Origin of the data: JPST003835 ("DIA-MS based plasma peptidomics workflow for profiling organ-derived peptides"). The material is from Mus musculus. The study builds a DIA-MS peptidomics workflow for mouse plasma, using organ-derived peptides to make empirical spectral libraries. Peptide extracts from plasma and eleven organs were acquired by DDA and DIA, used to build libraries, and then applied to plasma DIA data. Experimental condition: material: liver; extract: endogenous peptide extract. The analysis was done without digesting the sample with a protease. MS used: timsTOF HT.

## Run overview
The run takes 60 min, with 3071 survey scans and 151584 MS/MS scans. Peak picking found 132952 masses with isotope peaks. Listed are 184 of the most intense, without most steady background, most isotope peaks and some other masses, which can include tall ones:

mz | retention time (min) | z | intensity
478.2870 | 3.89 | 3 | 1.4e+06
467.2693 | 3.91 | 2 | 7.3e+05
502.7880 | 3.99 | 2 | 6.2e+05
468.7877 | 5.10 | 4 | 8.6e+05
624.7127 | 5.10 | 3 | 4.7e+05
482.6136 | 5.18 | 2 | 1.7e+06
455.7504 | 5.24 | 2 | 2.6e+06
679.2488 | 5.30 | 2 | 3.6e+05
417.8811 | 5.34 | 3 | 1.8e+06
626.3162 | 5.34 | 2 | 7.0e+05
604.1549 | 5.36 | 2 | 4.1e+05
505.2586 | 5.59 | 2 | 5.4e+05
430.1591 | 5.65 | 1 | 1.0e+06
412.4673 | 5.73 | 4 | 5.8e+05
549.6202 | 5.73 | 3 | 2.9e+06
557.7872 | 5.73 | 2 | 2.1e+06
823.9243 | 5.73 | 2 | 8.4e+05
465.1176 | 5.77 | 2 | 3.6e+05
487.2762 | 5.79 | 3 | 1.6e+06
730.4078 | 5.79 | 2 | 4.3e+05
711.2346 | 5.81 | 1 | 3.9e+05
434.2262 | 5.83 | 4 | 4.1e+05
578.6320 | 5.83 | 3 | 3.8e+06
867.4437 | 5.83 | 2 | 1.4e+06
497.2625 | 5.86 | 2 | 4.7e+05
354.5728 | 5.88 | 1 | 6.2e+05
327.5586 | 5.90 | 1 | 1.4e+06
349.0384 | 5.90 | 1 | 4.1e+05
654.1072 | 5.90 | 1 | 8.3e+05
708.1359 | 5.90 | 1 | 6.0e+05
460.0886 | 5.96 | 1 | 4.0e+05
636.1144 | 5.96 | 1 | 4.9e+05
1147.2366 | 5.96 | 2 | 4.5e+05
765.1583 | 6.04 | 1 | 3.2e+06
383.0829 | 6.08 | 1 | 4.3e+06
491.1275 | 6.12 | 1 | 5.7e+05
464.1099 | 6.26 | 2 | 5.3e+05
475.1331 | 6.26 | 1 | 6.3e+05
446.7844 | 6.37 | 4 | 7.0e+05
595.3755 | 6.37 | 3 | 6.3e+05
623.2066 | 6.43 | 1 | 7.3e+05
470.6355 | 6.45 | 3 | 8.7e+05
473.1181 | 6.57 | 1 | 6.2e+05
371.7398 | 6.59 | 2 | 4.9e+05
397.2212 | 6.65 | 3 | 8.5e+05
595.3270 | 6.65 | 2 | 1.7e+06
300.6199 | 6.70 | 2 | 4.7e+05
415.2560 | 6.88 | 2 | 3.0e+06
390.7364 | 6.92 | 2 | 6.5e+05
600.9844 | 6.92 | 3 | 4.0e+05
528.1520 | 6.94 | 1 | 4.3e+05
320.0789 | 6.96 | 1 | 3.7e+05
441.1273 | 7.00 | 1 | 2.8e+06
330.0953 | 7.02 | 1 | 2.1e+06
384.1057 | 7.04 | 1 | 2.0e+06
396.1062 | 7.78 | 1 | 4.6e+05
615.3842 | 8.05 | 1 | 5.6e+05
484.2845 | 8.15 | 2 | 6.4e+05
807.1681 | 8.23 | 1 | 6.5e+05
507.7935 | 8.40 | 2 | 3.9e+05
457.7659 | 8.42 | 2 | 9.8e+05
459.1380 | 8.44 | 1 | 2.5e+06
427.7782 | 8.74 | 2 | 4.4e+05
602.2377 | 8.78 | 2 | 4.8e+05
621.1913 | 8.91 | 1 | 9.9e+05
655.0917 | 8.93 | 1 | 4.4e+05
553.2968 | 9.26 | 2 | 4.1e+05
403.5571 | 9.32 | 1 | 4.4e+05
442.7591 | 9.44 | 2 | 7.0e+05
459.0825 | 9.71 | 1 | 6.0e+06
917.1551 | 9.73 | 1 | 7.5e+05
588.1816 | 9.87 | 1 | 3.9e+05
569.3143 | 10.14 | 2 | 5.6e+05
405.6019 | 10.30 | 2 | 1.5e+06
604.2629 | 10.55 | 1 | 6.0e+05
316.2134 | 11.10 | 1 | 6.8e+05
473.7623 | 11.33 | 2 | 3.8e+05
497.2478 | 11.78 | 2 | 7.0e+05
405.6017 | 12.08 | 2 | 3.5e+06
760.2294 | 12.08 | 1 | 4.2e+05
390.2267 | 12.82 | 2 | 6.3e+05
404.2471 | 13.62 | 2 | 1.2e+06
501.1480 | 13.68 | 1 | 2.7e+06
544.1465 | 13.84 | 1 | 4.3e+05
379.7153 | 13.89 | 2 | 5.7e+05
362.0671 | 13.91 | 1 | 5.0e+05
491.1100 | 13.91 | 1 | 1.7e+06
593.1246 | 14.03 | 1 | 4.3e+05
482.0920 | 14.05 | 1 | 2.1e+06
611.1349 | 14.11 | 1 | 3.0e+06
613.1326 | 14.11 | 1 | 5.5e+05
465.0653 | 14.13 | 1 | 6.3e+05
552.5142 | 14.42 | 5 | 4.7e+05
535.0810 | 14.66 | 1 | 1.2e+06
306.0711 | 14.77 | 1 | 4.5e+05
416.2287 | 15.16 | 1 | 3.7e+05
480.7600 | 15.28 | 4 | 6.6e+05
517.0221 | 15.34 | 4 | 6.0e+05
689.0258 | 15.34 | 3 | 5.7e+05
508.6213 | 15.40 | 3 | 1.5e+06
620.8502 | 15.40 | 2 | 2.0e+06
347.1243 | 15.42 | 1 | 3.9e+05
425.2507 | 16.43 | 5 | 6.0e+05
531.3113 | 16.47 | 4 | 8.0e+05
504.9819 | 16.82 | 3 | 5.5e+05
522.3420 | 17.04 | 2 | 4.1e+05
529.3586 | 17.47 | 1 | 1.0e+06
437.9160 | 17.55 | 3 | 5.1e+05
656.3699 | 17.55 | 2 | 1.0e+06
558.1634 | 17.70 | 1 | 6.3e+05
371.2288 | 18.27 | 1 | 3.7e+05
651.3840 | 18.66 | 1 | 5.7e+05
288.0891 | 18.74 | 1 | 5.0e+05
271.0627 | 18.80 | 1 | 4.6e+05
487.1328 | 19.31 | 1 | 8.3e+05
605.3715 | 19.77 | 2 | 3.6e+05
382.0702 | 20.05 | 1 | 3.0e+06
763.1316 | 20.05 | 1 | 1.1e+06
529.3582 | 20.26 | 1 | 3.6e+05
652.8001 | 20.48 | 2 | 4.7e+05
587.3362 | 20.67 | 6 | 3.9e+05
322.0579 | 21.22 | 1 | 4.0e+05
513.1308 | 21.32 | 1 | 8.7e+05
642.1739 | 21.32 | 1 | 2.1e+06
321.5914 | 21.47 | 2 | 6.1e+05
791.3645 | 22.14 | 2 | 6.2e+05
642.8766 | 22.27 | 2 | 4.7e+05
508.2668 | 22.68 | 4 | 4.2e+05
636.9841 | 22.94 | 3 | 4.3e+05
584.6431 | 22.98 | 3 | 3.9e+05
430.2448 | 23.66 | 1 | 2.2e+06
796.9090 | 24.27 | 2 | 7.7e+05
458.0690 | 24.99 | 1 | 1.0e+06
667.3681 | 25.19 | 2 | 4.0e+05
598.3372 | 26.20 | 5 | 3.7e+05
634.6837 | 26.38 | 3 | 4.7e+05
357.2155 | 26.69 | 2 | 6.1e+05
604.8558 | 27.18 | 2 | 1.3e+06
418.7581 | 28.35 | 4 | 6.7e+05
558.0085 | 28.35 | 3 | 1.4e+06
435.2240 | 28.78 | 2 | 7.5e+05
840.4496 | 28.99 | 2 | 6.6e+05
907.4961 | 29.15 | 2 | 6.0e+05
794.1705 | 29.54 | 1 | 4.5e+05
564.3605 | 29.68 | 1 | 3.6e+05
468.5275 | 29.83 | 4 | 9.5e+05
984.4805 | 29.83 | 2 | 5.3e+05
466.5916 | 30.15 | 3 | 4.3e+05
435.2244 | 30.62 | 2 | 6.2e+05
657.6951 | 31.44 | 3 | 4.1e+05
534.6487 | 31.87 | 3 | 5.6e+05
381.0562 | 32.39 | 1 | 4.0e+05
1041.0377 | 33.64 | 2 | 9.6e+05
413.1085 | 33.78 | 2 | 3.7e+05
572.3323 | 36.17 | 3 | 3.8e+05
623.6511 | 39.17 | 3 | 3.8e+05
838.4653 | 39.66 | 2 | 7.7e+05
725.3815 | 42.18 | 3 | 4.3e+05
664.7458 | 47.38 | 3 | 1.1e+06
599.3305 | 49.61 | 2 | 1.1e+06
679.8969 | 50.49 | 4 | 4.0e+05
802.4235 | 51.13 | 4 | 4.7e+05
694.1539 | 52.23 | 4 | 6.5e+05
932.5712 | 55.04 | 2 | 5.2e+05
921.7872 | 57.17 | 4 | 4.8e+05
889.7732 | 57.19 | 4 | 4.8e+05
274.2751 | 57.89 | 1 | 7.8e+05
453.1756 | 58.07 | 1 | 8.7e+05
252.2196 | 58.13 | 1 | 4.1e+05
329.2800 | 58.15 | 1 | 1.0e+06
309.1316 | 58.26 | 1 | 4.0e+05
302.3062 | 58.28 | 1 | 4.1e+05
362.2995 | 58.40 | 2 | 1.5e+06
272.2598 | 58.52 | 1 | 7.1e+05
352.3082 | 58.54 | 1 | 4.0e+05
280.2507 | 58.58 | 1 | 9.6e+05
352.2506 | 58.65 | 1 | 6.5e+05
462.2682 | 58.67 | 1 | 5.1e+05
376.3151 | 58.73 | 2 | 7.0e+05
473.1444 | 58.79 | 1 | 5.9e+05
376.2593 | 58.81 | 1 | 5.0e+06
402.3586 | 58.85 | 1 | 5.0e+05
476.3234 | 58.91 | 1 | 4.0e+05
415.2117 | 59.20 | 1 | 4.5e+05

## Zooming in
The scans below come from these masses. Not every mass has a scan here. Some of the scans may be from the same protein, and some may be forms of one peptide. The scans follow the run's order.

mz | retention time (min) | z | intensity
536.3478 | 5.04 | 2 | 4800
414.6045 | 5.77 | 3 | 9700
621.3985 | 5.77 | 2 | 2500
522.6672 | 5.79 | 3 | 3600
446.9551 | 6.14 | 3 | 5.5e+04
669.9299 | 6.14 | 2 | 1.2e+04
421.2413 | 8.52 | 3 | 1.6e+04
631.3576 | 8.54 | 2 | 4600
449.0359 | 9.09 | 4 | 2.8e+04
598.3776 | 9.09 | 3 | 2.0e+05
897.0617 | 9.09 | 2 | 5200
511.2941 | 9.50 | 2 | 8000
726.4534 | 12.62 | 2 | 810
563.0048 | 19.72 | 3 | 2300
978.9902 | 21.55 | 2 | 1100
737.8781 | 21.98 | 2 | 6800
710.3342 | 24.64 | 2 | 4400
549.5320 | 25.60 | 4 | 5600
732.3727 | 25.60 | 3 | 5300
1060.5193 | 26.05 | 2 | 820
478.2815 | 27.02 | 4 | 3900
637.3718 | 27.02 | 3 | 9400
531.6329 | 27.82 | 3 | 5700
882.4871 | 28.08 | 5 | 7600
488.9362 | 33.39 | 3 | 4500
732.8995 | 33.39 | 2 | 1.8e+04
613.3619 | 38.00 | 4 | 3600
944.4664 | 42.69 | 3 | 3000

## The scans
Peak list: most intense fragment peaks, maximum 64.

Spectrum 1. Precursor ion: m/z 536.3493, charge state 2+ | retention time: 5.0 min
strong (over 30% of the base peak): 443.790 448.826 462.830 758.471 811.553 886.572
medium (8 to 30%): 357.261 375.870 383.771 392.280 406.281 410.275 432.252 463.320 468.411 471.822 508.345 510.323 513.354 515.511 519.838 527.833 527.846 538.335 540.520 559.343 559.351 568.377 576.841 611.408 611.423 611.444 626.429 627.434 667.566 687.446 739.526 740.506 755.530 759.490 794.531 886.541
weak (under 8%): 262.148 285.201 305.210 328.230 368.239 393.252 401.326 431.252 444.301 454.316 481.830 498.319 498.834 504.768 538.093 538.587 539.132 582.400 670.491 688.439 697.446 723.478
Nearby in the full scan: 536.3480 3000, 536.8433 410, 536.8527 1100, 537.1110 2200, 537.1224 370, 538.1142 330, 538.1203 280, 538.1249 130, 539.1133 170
Candidate peptides:
1. GKKAKKGILE | very strong, 99%
Peak assignments: 406.281 b8(2+); 431.252 y4; 443.790 y8(2+); 454.316 b9-17(2+); 462.830 b9(2+); 498.834 y9-18(2+); 513.354 b5; 527.833 prec-17(2+); 559.343 y5; 687.446 y6; 758.471 y7; 794.531 b8-17; 811.553 b8; 886.572 y8

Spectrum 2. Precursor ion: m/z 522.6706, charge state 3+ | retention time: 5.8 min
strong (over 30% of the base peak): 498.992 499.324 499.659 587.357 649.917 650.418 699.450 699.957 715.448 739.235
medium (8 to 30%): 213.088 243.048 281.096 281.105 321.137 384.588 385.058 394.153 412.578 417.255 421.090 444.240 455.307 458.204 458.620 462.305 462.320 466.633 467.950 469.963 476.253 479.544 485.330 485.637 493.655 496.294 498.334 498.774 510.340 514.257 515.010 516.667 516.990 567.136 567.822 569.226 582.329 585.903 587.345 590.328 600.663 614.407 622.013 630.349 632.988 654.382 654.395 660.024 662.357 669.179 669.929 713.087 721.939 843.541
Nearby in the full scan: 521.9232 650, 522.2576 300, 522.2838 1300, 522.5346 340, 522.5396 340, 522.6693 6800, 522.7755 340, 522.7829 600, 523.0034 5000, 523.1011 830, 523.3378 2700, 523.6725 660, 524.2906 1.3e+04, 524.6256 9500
Candidate peptides:
1. APVAGKKAKKGILER | strong, 90%
Peak assignments: 498.992 y14(3+); 499.324 y14(3+) M+1; 499.659 y14(3+) M+2; 516.667 prec-18(3+); 516.990 prec-17(3+); 587.357 y5; 614.407 y11(2+); 649.917 y12(2+); 699.450 y13(2+); 699.957 y13(2+) M+1; 715.448 y6; 843.541 y7

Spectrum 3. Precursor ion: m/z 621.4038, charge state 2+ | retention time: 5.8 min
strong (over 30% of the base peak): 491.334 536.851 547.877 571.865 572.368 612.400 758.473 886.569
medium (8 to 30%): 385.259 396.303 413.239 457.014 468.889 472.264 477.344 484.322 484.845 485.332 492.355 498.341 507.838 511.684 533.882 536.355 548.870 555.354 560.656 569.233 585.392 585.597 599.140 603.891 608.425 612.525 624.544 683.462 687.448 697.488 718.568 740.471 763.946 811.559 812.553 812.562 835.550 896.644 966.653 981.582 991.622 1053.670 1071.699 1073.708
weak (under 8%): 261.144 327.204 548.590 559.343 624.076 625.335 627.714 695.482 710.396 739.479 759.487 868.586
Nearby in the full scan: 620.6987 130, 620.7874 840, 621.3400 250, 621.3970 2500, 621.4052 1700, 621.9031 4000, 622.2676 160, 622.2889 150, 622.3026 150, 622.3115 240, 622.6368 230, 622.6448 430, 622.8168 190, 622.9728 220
Compared with scan 1, the neutral mass is about 170.11 Da heavier. The peaks in common include that scan's y5, y6, y7 and y8. Shifted by that mass, divided by the ion's charge: scan 1's b5 to 683.462 (b7 here), b8(2+) to 491.334 (b10(2+) here), b9(2+) to 547.877 (b11(2+) here).
Candidate peptides:
1. VAGKKAKKGILE | very strong, 99%
Peak assignments: 261.144 y2; 385.259 int. AGKK; 413.239 y4-18; 484.322 b5; 491.334 b10(2+); 507.838 y9(2+); 536.355 y10(2+); 547.877 b11(2+); 555.354 b6; 559.343 y5; 571.865 y11(2+); 572.368 y11(2+) M+1; 612.400 prec-18(2+); 683.462 b7; 687.448 y6; 740.471 y7-18; 758.473 y7; 811.559 b8; 868.586 b9; 886.569 y8; 1053.670 y10-18; 1071.699 y10

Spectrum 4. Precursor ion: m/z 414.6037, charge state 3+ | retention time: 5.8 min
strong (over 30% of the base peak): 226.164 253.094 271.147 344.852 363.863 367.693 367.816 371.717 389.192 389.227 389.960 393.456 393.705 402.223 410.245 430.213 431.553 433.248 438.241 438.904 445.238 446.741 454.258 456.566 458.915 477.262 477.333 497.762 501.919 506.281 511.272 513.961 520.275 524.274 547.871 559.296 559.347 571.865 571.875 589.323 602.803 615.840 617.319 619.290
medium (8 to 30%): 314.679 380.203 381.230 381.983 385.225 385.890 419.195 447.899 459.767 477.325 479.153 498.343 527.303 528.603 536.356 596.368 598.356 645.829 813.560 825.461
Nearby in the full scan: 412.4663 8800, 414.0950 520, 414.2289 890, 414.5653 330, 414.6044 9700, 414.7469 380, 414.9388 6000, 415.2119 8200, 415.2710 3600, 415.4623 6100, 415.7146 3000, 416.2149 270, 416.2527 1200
The same neutral mass as scan 3, at another charge and at about the same time. Shared peaks include scan 3's b11(2+), y5, y10(2+) and y11(2+).
Candidate peptides:
1. VAGKKAKKGILE | strong, 90%
Peak assignments: 536.356 y10(2+); 547.871 b11(2+); 559.347 y5; 571.865 y11(2+)

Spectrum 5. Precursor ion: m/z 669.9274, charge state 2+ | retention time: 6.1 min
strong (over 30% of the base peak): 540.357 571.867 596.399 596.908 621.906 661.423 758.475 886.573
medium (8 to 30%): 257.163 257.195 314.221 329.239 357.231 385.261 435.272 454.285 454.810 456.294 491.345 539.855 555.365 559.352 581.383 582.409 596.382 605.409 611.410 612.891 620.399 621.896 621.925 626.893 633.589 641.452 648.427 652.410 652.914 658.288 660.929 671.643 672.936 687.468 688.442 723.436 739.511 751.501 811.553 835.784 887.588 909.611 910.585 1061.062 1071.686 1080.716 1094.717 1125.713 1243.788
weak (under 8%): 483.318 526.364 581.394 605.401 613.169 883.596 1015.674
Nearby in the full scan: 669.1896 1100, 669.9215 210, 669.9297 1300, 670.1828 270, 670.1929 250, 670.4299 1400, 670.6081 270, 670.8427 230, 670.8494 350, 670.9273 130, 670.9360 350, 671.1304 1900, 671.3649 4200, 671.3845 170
Against scan 3, the neutral mass is about 97.05 Da heavier. The peaks in common include that scan's y5, y7, y8, y10 and y11(2+). Moved by the same mass, divided by the ion's charge: that scan's b5 to 581.383 (b6 here), b6 to 652.410 (b7 here), b10(2+) to 539.855 (b11(2+) here), b11(2+) to 596.399 (b12(2+) here).
Candidate peptides:
1. PVAGKKAKKGILE | very strong, 99%
Peak assignments: 257.163 int. AGK; 314.221 int. GKK; 435.272 b5-18; 454.810 b9(2+); 483.318 b10(2+); 539.855 b11(2+); 559.352 y5; 571.867 y11(2+); 581.383 b6; 596.399 b12(2+); 612.891 y12-17(2+); 652.410 b7; 660.929 prec-18(2+); 661.423 prec-17(2+); 758.475 y7; 886.573 y8; 1071.686 y10; 1125.713 y11-17

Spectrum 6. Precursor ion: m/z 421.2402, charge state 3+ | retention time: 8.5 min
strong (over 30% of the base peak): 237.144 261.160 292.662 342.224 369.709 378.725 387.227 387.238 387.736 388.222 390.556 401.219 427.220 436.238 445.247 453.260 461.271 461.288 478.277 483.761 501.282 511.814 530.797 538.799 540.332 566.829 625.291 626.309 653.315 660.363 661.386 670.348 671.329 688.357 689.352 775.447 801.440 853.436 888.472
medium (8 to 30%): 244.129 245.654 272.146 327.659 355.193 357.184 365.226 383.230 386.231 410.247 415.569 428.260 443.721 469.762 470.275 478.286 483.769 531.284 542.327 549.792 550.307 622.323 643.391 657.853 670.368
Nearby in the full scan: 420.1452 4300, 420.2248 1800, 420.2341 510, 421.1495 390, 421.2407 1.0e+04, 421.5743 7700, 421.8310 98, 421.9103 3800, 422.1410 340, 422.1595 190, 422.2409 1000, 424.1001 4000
Candidate peptides:
1. GKRMQSLSLNK | very strong, 99%
Peak assignments: 244.129 y2-17; 261.160 y2; 342.224 b3; 401.219 b7(2+); 415.569 prec-17(3+); 461.271 y4; 501.282 b9(2+); 538.799 y9(2+); 549.792 b10-17(2+); 660.363 a6; 661.386 y6; 670.348 b6-18; 671.329 b6-17; 688.357 b6; 801.440 b7; 888.472 b8

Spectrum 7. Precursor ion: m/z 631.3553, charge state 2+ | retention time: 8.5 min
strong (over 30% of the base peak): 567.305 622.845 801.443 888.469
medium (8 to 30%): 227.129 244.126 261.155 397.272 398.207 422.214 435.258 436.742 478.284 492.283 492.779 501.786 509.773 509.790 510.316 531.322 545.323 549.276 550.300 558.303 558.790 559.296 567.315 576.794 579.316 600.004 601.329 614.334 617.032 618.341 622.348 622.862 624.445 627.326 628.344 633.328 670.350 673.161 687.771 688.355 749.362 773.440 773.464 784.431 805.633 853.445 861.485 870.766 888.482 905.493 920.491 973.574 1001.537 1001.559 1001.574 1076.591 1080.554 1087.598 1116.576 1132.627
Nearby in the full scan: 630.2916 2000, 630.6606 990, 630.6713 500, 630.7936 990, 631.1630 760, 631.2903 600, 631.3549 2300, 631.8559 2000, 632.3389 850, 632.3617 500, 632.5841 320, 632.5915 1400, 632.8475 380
Same neutral mass as scan 6, at another charge and at about the same time. The peaks in common include that scan's b6, b7, b8 and y2.
Candidate peptides:
1. GKRMQSLSLNK | very strong, 99%
Peak assignments: 244.126 y2-17; 261.155 y2; 492.283 b9-18(2+); 558.303 b10(2+); 601.329 b5; 622.348 prec-18(2+); 622.845 prec-17(2+); 670.350 b6-18; 688.355 b6; 801.443 b7; 888.469 b8; 920.491 y8; 1001.559 b9; 1076.591 y9

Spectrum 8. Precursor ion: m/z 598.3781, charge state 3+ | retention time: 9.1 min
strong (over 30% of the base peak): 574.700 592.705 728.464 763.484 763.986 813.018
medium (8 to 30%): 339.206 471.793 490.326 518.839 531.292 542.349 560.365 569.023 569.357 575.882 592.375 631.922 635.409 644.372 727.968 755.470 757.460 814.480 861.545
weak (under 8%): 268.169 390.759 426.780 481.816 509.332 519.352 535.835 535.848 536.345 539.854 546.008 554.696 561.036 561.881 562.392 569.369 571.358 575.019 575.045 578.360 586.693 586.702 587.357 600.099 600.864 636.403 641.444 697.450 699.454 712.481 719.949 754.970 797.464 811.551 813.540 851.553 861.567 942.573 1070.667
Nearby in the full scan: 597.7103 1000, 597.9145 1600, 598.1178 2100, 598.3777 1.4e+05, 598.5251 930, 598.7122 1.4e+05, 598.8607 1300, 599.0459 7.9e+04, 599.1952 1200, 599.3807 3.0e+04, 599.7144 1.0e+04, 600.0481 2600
Relative to scan 2, this peptide measures about 227.12 Da heavier. Shifted by that mass, divided by the ion's charge: scan 2's y5 to 814.480 (y7 here), y6 to 942.573 (y8 here), y7 to 1070.667 (y9 here), y11(2+) to 727.968 (y13(2+) here), y12(2+) to 763.484 (y14(2+) here).
Candidate peptides:
1. APVAGKKAKKGILERLN | very strong, 99%
Peak assignments: 268.169 b3; 339.206 b4; 471.793 y8(2+); 481.816 b10-17(2+); 490.326 b10(2+); 518.839 b11(2+); 531.292 y4; 535.835 y9(2+); 542.349 y15(3+); 571.358 y10(2+); 574.700 y16(3+); 592.375 prec-18(3+); 592.705 prec-17(3+); 631.922 b13(2+); 635.409 y11(2+); 644.372 y5; 699.454 y12(2+); 727.968 y13(2+); 728.464 y13(2+) M+1; 754.970 y14-17(2+); 755.470 y14-17(2+) M+1; 757.460 y6; 763.484 y14(2+); 763.986 y14(2+) M+1; 797.464 y7-17; 813.018 y15(2+); 814.480 y7; 851.553 b9; 861.545 y16(2+); 942.573 y8; 1070.667 y9

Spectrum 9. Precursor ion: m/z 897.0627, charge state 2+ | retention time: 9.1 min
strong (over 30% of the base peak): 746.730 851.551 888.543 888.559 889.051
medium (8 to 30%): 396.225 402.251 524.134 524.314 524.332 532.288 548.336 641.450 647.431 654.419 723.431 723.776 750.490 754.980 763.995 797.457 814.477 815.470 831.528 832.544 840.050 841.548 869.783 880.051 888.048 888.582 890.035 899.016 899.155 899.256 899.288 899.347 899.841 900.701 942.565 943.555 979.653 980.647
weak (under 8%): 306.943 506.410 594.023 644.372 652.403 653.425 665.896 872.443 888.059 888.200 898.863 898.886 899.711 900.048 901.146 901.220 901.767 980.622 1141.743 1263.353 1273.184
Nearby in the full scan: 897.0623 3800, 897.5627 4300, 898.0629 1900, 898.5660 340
Same neutral mass as scan 8, in a different charge state and at about the same time. Shared peaks include scan 8's b9, y5, y7 and y8.
Candidate peptides:
1. APVAGKKAKKGILERLN | strong, 90%
Peak assignments: 396.225 b5; 402.251 y3; 524.314 b6; 644.372 y5; 652.403 b7; 754.980 y14-17(2+); 797.457 y7-17; 814.477 y7; 851.551 b9; 888.059 prec-18(2+); 888.543 prec-17(2+); 889.051 prec-17(2+) M+1; 942.565 y8; 979.653 b10

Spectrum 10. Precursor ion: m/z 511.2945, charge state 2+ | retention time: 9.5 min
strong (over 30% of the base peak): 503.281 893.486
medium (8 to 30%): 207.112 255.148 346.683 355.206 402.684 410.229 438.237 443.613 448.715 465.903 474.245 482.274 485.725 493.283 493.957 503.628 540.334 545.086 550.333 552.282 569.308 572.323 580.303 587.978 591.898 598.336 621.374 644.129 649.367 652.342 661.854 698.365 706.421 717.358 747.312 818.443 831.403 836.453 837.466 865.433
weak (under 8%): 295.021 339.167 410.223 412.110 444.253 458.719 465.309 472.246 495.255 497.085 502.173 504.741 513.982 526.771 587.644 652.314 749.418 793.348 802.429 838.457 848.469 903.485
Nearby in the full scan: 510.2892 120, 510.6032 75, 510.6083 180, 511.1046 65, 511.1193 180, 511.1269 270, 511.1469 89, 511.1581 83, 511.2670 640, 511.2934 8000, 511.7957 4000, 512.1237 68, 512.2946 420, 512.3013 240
Candidate peptides:
1. KGSQAYVLR | very strong, 99%
Peak assignments: 255.148 b3-18; 410.223 y7-17(2+); 438.237 y8-18(2+); 444.253 a5; 472.246 b5; 550.333 y4; 621.374 y5; 717.358 b7-17; 749.418 y6; 818.443 y7-18; 836.453 y7; 893.486 y8

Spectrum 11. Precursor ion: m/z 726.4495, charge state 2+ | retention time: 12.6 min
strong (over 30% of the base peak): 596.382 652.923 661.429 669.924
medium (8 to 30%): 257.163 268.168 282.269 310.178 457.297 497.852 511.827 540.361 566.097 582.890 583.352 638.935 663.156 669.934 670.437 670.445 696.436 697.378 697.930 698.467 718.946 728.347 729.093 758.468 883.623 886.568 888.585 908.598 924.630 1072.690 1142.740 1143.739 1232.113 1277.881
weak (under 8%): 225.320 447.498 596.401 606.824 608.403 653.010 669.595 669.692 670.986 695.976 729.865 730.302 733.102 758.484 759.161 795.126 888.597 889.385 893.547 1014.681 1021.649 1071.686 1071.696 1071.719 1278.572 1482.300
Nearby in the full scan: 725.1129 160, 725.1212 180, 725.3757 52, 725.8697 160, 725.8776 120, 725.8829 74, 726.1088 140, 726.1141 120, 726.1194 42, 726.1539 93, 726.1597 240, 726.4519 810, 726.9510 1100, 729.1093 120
Against scan 5, the neutral mass is about 113.04 Da heavier. Shared peaks include that scan's y7, y8 and y10. Shifted by that mass, divided by the ion's charge: scan 5's b11(2+) to 596.382 (b12(2+) here), b12(2+) to 652.923 (b13(2+) here).
Candidate peptides:
1. [Acetyl]-APVAGKKAKKGILE | very strong, 99%
Peak assignments: 310.178 b3; 596.382 b12(2+); 652.923 b13(2+); 669.924 y13(2+); 758.484 y7; 886.568 y8; 893.547 b9; 1014.681 y9; 1021.649 b10; 1071.686 y10; 1142.740 y11; 1143.739 y11 M+1

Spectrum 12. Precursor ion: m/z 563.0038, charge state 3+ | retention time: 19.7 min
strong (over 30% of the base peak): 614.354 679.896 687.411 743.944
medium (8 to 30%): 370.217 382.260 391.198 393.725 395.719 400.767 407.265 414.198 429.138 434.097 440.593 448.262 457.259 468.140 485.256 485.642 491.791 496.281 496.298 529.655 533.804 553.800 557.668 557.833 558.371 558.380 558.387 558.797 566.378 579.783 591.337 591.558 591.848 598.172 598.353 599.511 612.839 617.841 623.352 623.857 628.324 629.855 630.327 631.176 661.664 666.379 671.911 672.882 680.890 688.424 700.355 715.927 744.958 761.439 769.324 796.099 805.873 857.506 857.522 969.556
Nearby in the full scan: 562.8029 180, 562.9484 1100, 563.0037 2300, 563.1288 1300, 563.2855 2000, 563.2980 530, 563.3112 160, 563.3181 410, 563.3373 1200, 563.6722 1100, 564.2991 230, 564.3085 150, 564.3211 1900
Candidate peptides:
1. TVKLMKEGLEAARLK | very strong, 99%
Peak assignments: 491.791 b9-18(2+); 496.298 y13(3+); 557.833 y10(2+); 558.371 y5; 614.354 y11-18(2+); 623.352 y11(2+); 679.896 y12(2+); 687.411 y6; 743.944 y13(2+); 857.522 y8

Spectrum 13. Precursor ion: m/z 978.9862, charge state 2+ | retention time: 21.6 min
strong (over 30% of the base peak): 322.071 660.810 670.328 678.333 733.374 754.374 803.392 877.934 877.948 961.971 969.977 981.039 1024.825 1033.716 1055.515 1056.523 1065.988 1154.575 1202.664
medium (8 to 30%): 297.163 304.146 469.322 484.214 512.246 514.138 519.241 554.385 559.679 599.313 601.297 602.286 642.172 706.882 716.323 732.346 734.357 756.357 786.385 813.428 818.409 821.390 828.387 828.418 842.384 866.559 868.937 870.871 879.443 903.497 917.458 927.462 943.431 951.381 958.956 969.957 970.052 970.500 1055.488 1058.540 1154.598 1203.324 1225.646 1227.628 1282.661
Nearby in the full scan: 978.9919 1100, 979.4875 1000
Candidate peptides:
1. RQVADEGDALVAGGVSQTPS | strong, 90%
Peak assignments: 304.146 y3; 519.241 y5; 670.328 b14(2+); 732.346 y8; 754.374 b16-18(2+); 756.357 b7; 803.392 y9; 818.409 b17-18(2+); 868.937 b18-18(2+); 877.934 b18(2+); 917.458 b19-18(2+); 969.977 prec-18(2+); 1055.515 b10; 1154.575 b11; 1282.661 b13

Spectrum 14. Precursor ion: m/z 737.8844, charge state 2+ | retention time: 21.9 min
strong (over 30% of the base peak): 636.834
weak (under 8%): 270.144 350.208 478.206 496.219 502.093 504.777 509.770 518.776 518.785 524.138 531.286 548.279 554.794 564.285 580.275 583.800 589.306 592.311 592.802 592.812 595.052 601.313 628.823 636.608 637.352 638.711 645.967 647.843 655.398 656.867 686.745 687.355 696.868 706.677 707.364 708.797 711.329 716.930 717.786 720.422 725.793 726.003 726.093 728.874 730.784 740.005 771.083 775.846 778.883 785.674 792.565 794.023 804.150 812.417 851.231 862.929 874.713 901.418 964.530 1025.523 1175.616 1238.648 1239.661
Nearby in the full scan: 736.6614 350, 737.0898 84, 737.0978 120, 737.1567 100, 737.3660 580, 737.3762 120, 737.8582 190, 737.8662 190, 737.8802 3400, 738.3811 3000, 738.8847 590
Candidate peptides:
1. TTPPQADAKSQLFA | strong, 90%
Peak assignments: 350.208 y3; 548.279 y5-17; 580.275 int. PPQADA; 636.834 y12(2+); 687.355 y13(2+); 711.329 b7; 728.874 prec-18(2+); 1175.616 y11; 1238.648 b12; 1239.661 b12 M+1

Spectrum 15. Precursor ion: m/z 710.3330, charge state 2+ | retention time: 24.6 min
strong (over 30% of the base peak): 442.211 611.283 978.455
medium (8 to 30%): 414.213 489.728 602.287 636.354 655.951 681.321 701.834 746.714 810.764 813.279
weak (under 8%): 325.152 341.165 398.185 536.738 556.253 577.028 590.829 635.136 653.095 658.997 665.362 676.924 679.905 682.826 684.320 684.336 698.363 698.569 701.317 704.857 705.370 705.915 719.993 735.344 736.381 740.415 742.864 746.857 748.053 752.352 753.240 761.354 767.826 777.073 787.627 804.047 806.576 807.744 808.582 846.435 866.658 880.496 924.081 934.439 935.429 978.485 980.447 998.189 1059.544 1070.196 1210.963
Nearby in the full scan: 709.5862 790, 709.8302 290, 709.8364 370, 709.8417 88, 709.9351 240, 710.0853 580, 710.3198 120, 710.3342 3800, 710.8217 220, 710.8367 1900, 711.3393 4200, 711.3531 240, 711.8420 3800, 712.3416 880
Candidate peptides:
1. GPWTPEAAVEHPE | strong, 90%
Peak assignments: 341.165 b3; 414.213 a4; 442.211 b4; 489.728 y9(2+); 611.283 int. PWTPE; 681.321 y6; 701.317 prec-18(2+); 752.352 y7; 978.455 y9

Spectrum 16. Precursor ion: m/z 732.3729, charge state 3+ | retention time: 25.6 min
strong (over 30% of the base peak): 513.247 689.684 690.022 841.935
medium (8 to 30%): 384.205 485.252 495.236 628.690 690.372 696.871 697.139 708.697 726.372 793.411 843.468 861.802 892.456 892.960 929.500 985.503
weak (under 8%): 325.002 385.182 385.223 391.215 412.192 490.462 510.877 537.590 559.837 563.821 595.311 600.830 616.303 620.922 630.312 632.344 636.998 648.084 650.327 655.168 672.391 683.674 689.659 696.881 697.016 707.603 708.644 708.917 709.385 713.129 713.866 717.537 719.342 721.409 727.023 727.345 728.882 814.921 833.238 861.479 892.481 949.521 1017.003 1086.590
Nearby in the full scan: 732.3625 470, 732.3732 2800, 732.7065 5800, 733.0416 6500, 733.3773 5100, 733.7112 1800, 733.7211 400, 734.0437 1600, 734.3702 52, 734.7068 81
Candidate peptides:
1. AGPWTPEAAVEHPEAVRQLH | strong, 90%
Peak assignments: 384.205 a4; 412.192 b4; 485.252 a5; 495.236 b5-18; 513.247 b5; 689.684 y18(3+); 690.022 y18(3+) M+1; 708.697 y19(3+); 726.372 prec-18(3+); 728.882 y13(2+); 793.411 y14(2+); 841.935 y15(2+); 892.456 y16(2+); 892.960 y16(2+) M+1; 949.521 y8; 985.503 y17(2+); 1086.590 y9

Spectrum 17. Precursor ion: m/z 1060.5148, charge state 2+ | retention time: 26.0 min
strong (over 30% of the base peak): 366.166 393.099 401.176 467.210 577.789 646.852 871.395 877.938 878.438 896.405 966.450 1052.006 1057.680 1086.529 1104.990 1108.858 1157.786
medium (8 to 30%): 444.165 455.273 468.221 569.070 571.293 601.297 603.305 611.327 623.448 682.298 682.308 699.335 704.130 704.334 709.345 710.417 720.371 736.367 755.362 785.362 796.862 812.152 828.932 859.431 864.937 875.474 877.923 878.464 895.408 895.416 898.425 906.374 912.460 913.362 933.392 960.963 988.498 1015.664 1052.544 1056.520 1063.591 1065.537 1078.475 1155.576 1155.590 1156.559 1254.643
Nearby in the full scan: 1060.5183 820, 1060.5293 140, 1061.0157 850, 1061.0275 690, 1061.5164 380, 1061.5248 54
Against scan 13, this peptide measures about 163.06 Da heavier. The peaks in common include that scan's b18(2+). Moved by the same mass: that scan's y3 to 467.210 (y4 here), y5 to 682.308 (y6 here), y8 to 895.416 (y9 here), y9 to 966.450 (y10 here).
Candidate peptides:
1. RQVADEGDALVAGGVSQTPSY | strong, 90%
Peak assignments: 366.166 y3; 455.273 b4; 467.210 y4; 577.789 b11(2+); 682.308 y6; 699.335 b6; 871.395 b8; 877.938 b18(2+); 878.438 b18(2+) M+1; 895.416 y9; 960.963 b20-18(2+); 966.450 y10; 1052.006 prec-17(2+); 1065.537 y11

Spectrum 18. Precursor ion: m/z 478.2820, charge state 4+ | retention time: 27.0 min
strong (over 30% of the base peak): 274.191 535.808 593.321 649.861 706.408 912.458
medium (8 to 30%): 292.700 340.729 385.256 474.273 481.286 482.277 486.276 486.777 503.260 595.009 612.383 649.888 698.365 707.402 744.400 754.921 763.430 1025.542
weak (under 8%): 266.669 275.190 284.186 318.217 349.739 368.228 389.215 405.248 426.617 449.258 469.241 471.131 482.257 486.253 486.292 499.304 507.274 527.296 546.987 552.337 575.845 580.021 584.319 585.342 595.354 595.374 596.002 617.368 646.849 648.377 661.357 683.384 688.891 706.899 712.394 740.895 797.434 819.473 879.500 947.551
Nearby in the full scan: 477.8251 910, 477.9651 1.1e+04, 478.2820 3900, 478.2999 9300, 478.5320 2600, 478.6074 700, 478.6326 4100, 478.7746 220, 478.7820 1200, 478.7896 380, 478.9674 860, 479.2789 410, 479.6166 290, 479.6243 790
Candidate peptides:
1. KGAKNILDVARQLNDVR | very strong, 99%
Peak assignments: 274.191 y2; 368.228 b4-17; 385.256 b4; 389.215 y3; 481.286 b5-18; 482.277 b5-17; 486.276 y8(2+); 486.777 y8(2+) M+1; 499.304 b5; 503.260 y4; 527.296 y9-17(2+); 535.808 y9(2+); 584.319 y10-18(2+); 593.321 y10(2+); 595.354 b6-17; 612.383 b6; 649.861 y11(2+); 706.408 y12(2+); 744.400 y6; 754.921 y13-17(2+); 763.430 y13(2+)

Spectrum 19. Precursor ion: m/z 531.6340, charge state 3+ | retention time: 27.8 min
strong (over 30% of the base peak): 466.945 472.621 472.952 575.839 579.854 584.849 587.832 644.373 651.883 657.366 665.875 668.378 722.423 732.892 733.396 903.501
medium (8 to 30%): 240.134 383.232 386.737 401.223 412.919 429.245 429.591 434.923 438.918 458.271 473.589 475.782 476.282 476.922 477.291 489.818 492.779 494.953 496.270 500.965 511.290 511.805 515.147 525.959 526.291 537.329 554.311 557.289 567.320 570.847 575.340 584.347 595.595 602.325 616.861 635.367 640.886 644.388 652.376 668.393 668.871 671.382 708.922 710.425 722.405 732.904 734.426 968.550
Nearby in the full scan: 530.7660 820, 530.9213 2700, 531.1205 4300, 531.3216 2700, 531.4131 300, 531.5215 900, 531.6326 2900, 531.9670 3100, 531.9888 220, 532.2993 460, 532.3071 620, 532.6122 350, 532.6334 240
Candidate peptides:
1. KEGLEAARLKAYLM | very strong, 99%
Peak assignments: 240.134 b2-18; 475.782 b9-18(2+); 476.282 int. LKAY; 525.959 prec-17(3+); 526.291 prec-17(3+) M+1; 557.289 b5; 575.340 b11-18(2+); 575.839 b11-17(2+); 584.347 b11(2+); 657.366 b12-17(2+); 665.875 b12(2+); 668.378 y12(2+); 722.423 b13(2+); 732.892 y13(2+); 968.550 b9

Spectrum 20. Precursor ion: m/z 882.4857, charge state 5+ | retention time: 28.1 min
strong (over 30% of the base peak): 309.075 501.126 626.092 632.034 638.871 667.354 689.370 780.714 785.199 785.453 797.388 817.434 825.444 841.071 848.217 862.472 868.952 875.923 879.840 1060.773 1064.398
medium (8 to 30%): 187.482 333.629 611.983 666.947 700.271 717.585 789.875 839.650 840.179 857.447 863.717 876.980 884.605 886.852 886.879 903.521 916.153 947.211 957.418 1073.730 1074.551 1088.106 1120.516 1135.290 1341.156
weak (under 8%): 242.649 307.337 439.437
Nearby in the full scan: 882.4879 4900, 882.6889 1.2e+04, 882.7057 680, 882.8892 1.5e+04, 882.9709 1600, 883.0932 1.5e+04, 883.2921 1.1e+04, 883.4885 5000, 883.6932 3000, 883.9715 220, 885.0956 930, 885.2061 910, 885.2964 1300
Candidate peptides: not identified

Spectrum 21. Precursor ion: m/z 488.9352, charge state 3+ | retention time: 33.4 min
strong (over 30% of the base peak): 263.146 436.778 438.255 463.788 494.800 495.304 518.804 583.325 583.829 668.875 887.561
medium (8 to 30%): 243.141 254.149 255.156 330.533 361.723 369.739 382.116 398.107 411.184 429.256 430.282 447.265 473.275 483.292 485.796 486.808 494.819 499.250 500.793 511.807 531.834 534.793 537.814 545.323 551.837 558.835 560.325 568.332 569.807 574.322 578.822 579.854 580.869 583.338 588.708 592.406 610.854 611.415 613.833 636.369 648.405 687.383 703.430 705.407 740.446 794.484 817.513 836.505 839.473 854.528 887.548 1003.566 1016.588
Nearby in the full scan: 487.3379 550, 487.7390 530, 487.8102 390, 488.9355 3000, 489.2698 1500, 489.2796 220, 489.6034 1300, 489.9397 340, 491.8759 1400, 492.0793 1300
Candidate peptides:
1. EGLEAARLKAYLM | strong, 90%
Peak assignments: 263.146 y2; 411.184 b4-18; 483.292 y8(2+); 518.804 y9(2+); 574.322 y10-18(2+); 583.325 y10(2+)

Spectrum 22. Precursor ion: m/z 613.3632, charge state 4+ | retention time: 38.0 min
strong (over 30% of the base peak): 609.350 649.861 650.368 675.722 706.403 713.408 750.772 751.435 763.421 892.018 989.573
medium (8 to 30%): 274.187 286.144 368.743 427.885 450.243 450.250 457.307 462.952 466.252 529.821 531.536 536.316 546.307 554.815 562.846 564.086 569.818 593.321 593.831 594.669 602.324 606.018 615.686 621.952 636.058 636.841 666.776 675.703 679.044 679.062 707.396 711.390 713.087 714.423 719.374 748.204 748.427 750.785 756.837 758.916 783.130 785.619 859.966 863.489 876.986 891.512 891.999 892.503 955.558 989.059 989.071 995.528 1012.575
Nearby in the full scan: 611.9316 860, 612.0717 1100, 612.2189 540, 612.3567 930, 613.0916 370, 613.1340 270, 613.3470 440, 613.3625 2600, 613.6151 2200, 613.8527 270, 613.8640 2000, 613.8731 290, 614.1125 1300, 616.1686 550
Compared with scan 18, the neutral mass is about 540.32 Da heavier. Recurring here: that scan's y2, y10(2+), y11(2+), y12(2+) and y13(2+).
Candidate peptides:
1. SLLLNKGAKNILDVARQLNDVR | strong, 90%
Peak assignments: 274.187 y2; 593.321 y10(2+); 594.669 y16(3+); 649.861 y11(2+); 650.368 y11(2+) M+1; 706.403 y12(2+); 713.087 y19(3+); 750.772 y20(3+); 763.421 y13(2+); 891.512 y16(2+); 892.018 y16(2+) M+1; 955.558 y17(2+); 1012.575 y18(2+)

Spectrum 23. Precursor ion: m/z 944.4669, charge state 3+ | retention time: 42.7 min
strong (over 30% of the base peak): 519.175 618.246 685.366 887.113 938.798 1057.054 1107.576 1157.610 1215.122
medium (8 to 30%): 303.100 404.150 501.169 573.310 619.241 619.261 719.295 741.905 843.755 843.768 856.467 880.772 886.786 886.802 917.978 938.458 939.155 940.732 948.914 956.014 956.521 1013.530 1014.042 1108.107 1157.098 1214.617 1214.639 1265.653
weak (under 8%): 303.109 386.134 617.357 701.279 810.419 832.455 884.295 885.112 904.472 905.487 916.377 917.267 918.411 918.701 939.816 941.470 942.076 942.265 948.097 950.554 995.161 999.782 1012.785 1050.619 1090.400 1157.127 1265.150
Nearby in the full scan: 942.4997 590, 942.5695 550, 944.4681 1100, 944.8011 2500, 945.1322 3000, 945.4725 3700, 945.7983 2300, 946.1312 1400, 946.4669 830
Candidate peptides:
1. [Acetyl]-METDVTSDTVEVLPQHKFDLRSLE | strong, 90%
Peak assignments: 303.100 b2; 386.134 b3-18; 404.150 b3; 501.169 b4-18; 519.175 b4; 617.357 y5; 618.246 b5; 685.366 y11(2+); 701.279 b6-18; 719.295 b6; 741.905 y12(2+); 843.768 y22(3+); 905.487 y15(2+); 938.458 prec-18(3+); 938.798 prec-17(3+); 956.014 y16(2+); 956.521 y16(2+) M+1; 1013.530 y17(2+); 1057.054 y18(2+); 1107.576 y19(2+); 1157.098 y20(2+); 1214.617 y21(2+); 1215.122 y21(2+) M+1; 1265.150 y22(2+); 1265.653 y22(2+) M+1

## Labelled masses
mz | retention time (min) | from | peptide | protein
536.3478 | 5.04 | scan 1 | GKKAKKGILE | Bhmt
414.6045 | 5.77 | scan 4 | VAGKKAKKGILE | Bhmt
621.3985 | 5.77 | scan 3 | VAGKKAKKGILE | Bhmt
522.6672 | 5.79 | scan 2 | APVAGKKAKKGILER | Bhmt
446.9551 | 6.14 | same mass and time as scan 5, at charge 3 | PVAGKKAKKGILE | Bhmt
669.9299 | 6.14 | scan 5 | PVAGKKAKKGILE | Bhmt
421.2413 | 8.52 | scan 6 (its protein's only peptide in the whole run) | GKRMQSLSLNK | Pdap1 (rests on one peptide)
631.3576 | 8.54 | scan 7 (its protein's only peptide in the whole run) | GKRMQSLSLNK | Pdap1 (rests on one peptide)
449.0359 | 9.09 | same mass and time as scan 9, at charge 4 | APVAGKKAKKGILERLN | Bhmt
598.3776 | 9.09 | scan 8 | APVAGKKAKKGILERLN | Bhmt
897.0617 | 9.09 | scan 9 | APVAGKKAKKGILERLN | Bhmt
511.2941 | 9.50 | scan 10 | KGSQAYVLR | Acad11
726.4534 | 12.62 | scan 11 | [Acetyl]-APVAGKKAKKGILE | Bhmt
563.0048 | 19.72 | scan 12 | TVKLMKEGLEAARLK | Bhmt
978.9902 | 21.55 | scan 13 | RQVADEGDALVAGGVSQTPS | Bhmt
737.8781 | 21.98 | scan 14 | TTPPQADAKSQLFA | Acad11
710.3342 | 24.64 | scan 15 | GPWTPEAAVEHPE | Bhmt
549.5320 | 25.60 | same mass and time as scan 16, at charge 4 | AGPWTPEAAVEHPEAVRQLH | Bhmt
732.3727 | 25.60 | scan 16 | AGPWTPEAAVEHPEAVRQLH | Bhmt
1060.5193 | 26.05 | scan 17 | RQVADEGDALVAGGVSQTPSY | Bhmt
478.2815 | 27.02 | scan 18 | KGAKNILDVARQLNDVR | Hmbs
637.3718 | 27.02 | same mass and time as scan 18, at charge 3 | KGAKNILDVARQLNDVR | Hmbs
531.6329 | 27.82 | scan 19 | KEGLEAARLKAYLM | Bhmt
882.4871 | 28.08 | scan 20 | unknown | -
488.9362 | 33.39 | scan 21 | EGLEAARLKAYLM | Bhmt
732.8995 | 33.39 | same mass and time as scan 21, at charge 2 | EGLEAARLKAYLM | Bhmt
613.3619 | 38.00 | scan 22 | SLLLNKGAKNILDVARQLNDVR | Hmbs
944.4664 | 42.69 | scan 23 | [Acetyl]-METDVTSDTVEVLPQHKFDLRSLE | Acad11

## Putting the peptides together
- Scans 1, 2, 3, 4, 5, 8, 9, 11, 12, 13, 15, 16, 17, 19 and 21: 13 peptides of Betaine--homocysteine S-methyltransferase 1 (Bhmt, O35490). These scans cover residues 2-18, 41-60, 108-128 and 227-245 of its 407 residues.
- Scans 10, 14 and 23: 3 peptides of Acyl-CoA dehydrogenase family member 11 (Acad11, Q80XL6). These scans cover residues 1-24, 60-68 and 360-373 of its 779 residues.
- Scans 18 and 22: 2 peptides of Porphobilinogen deaminase (Hmbs, P22907). These scans cover residues 340-361 of its 361 residues.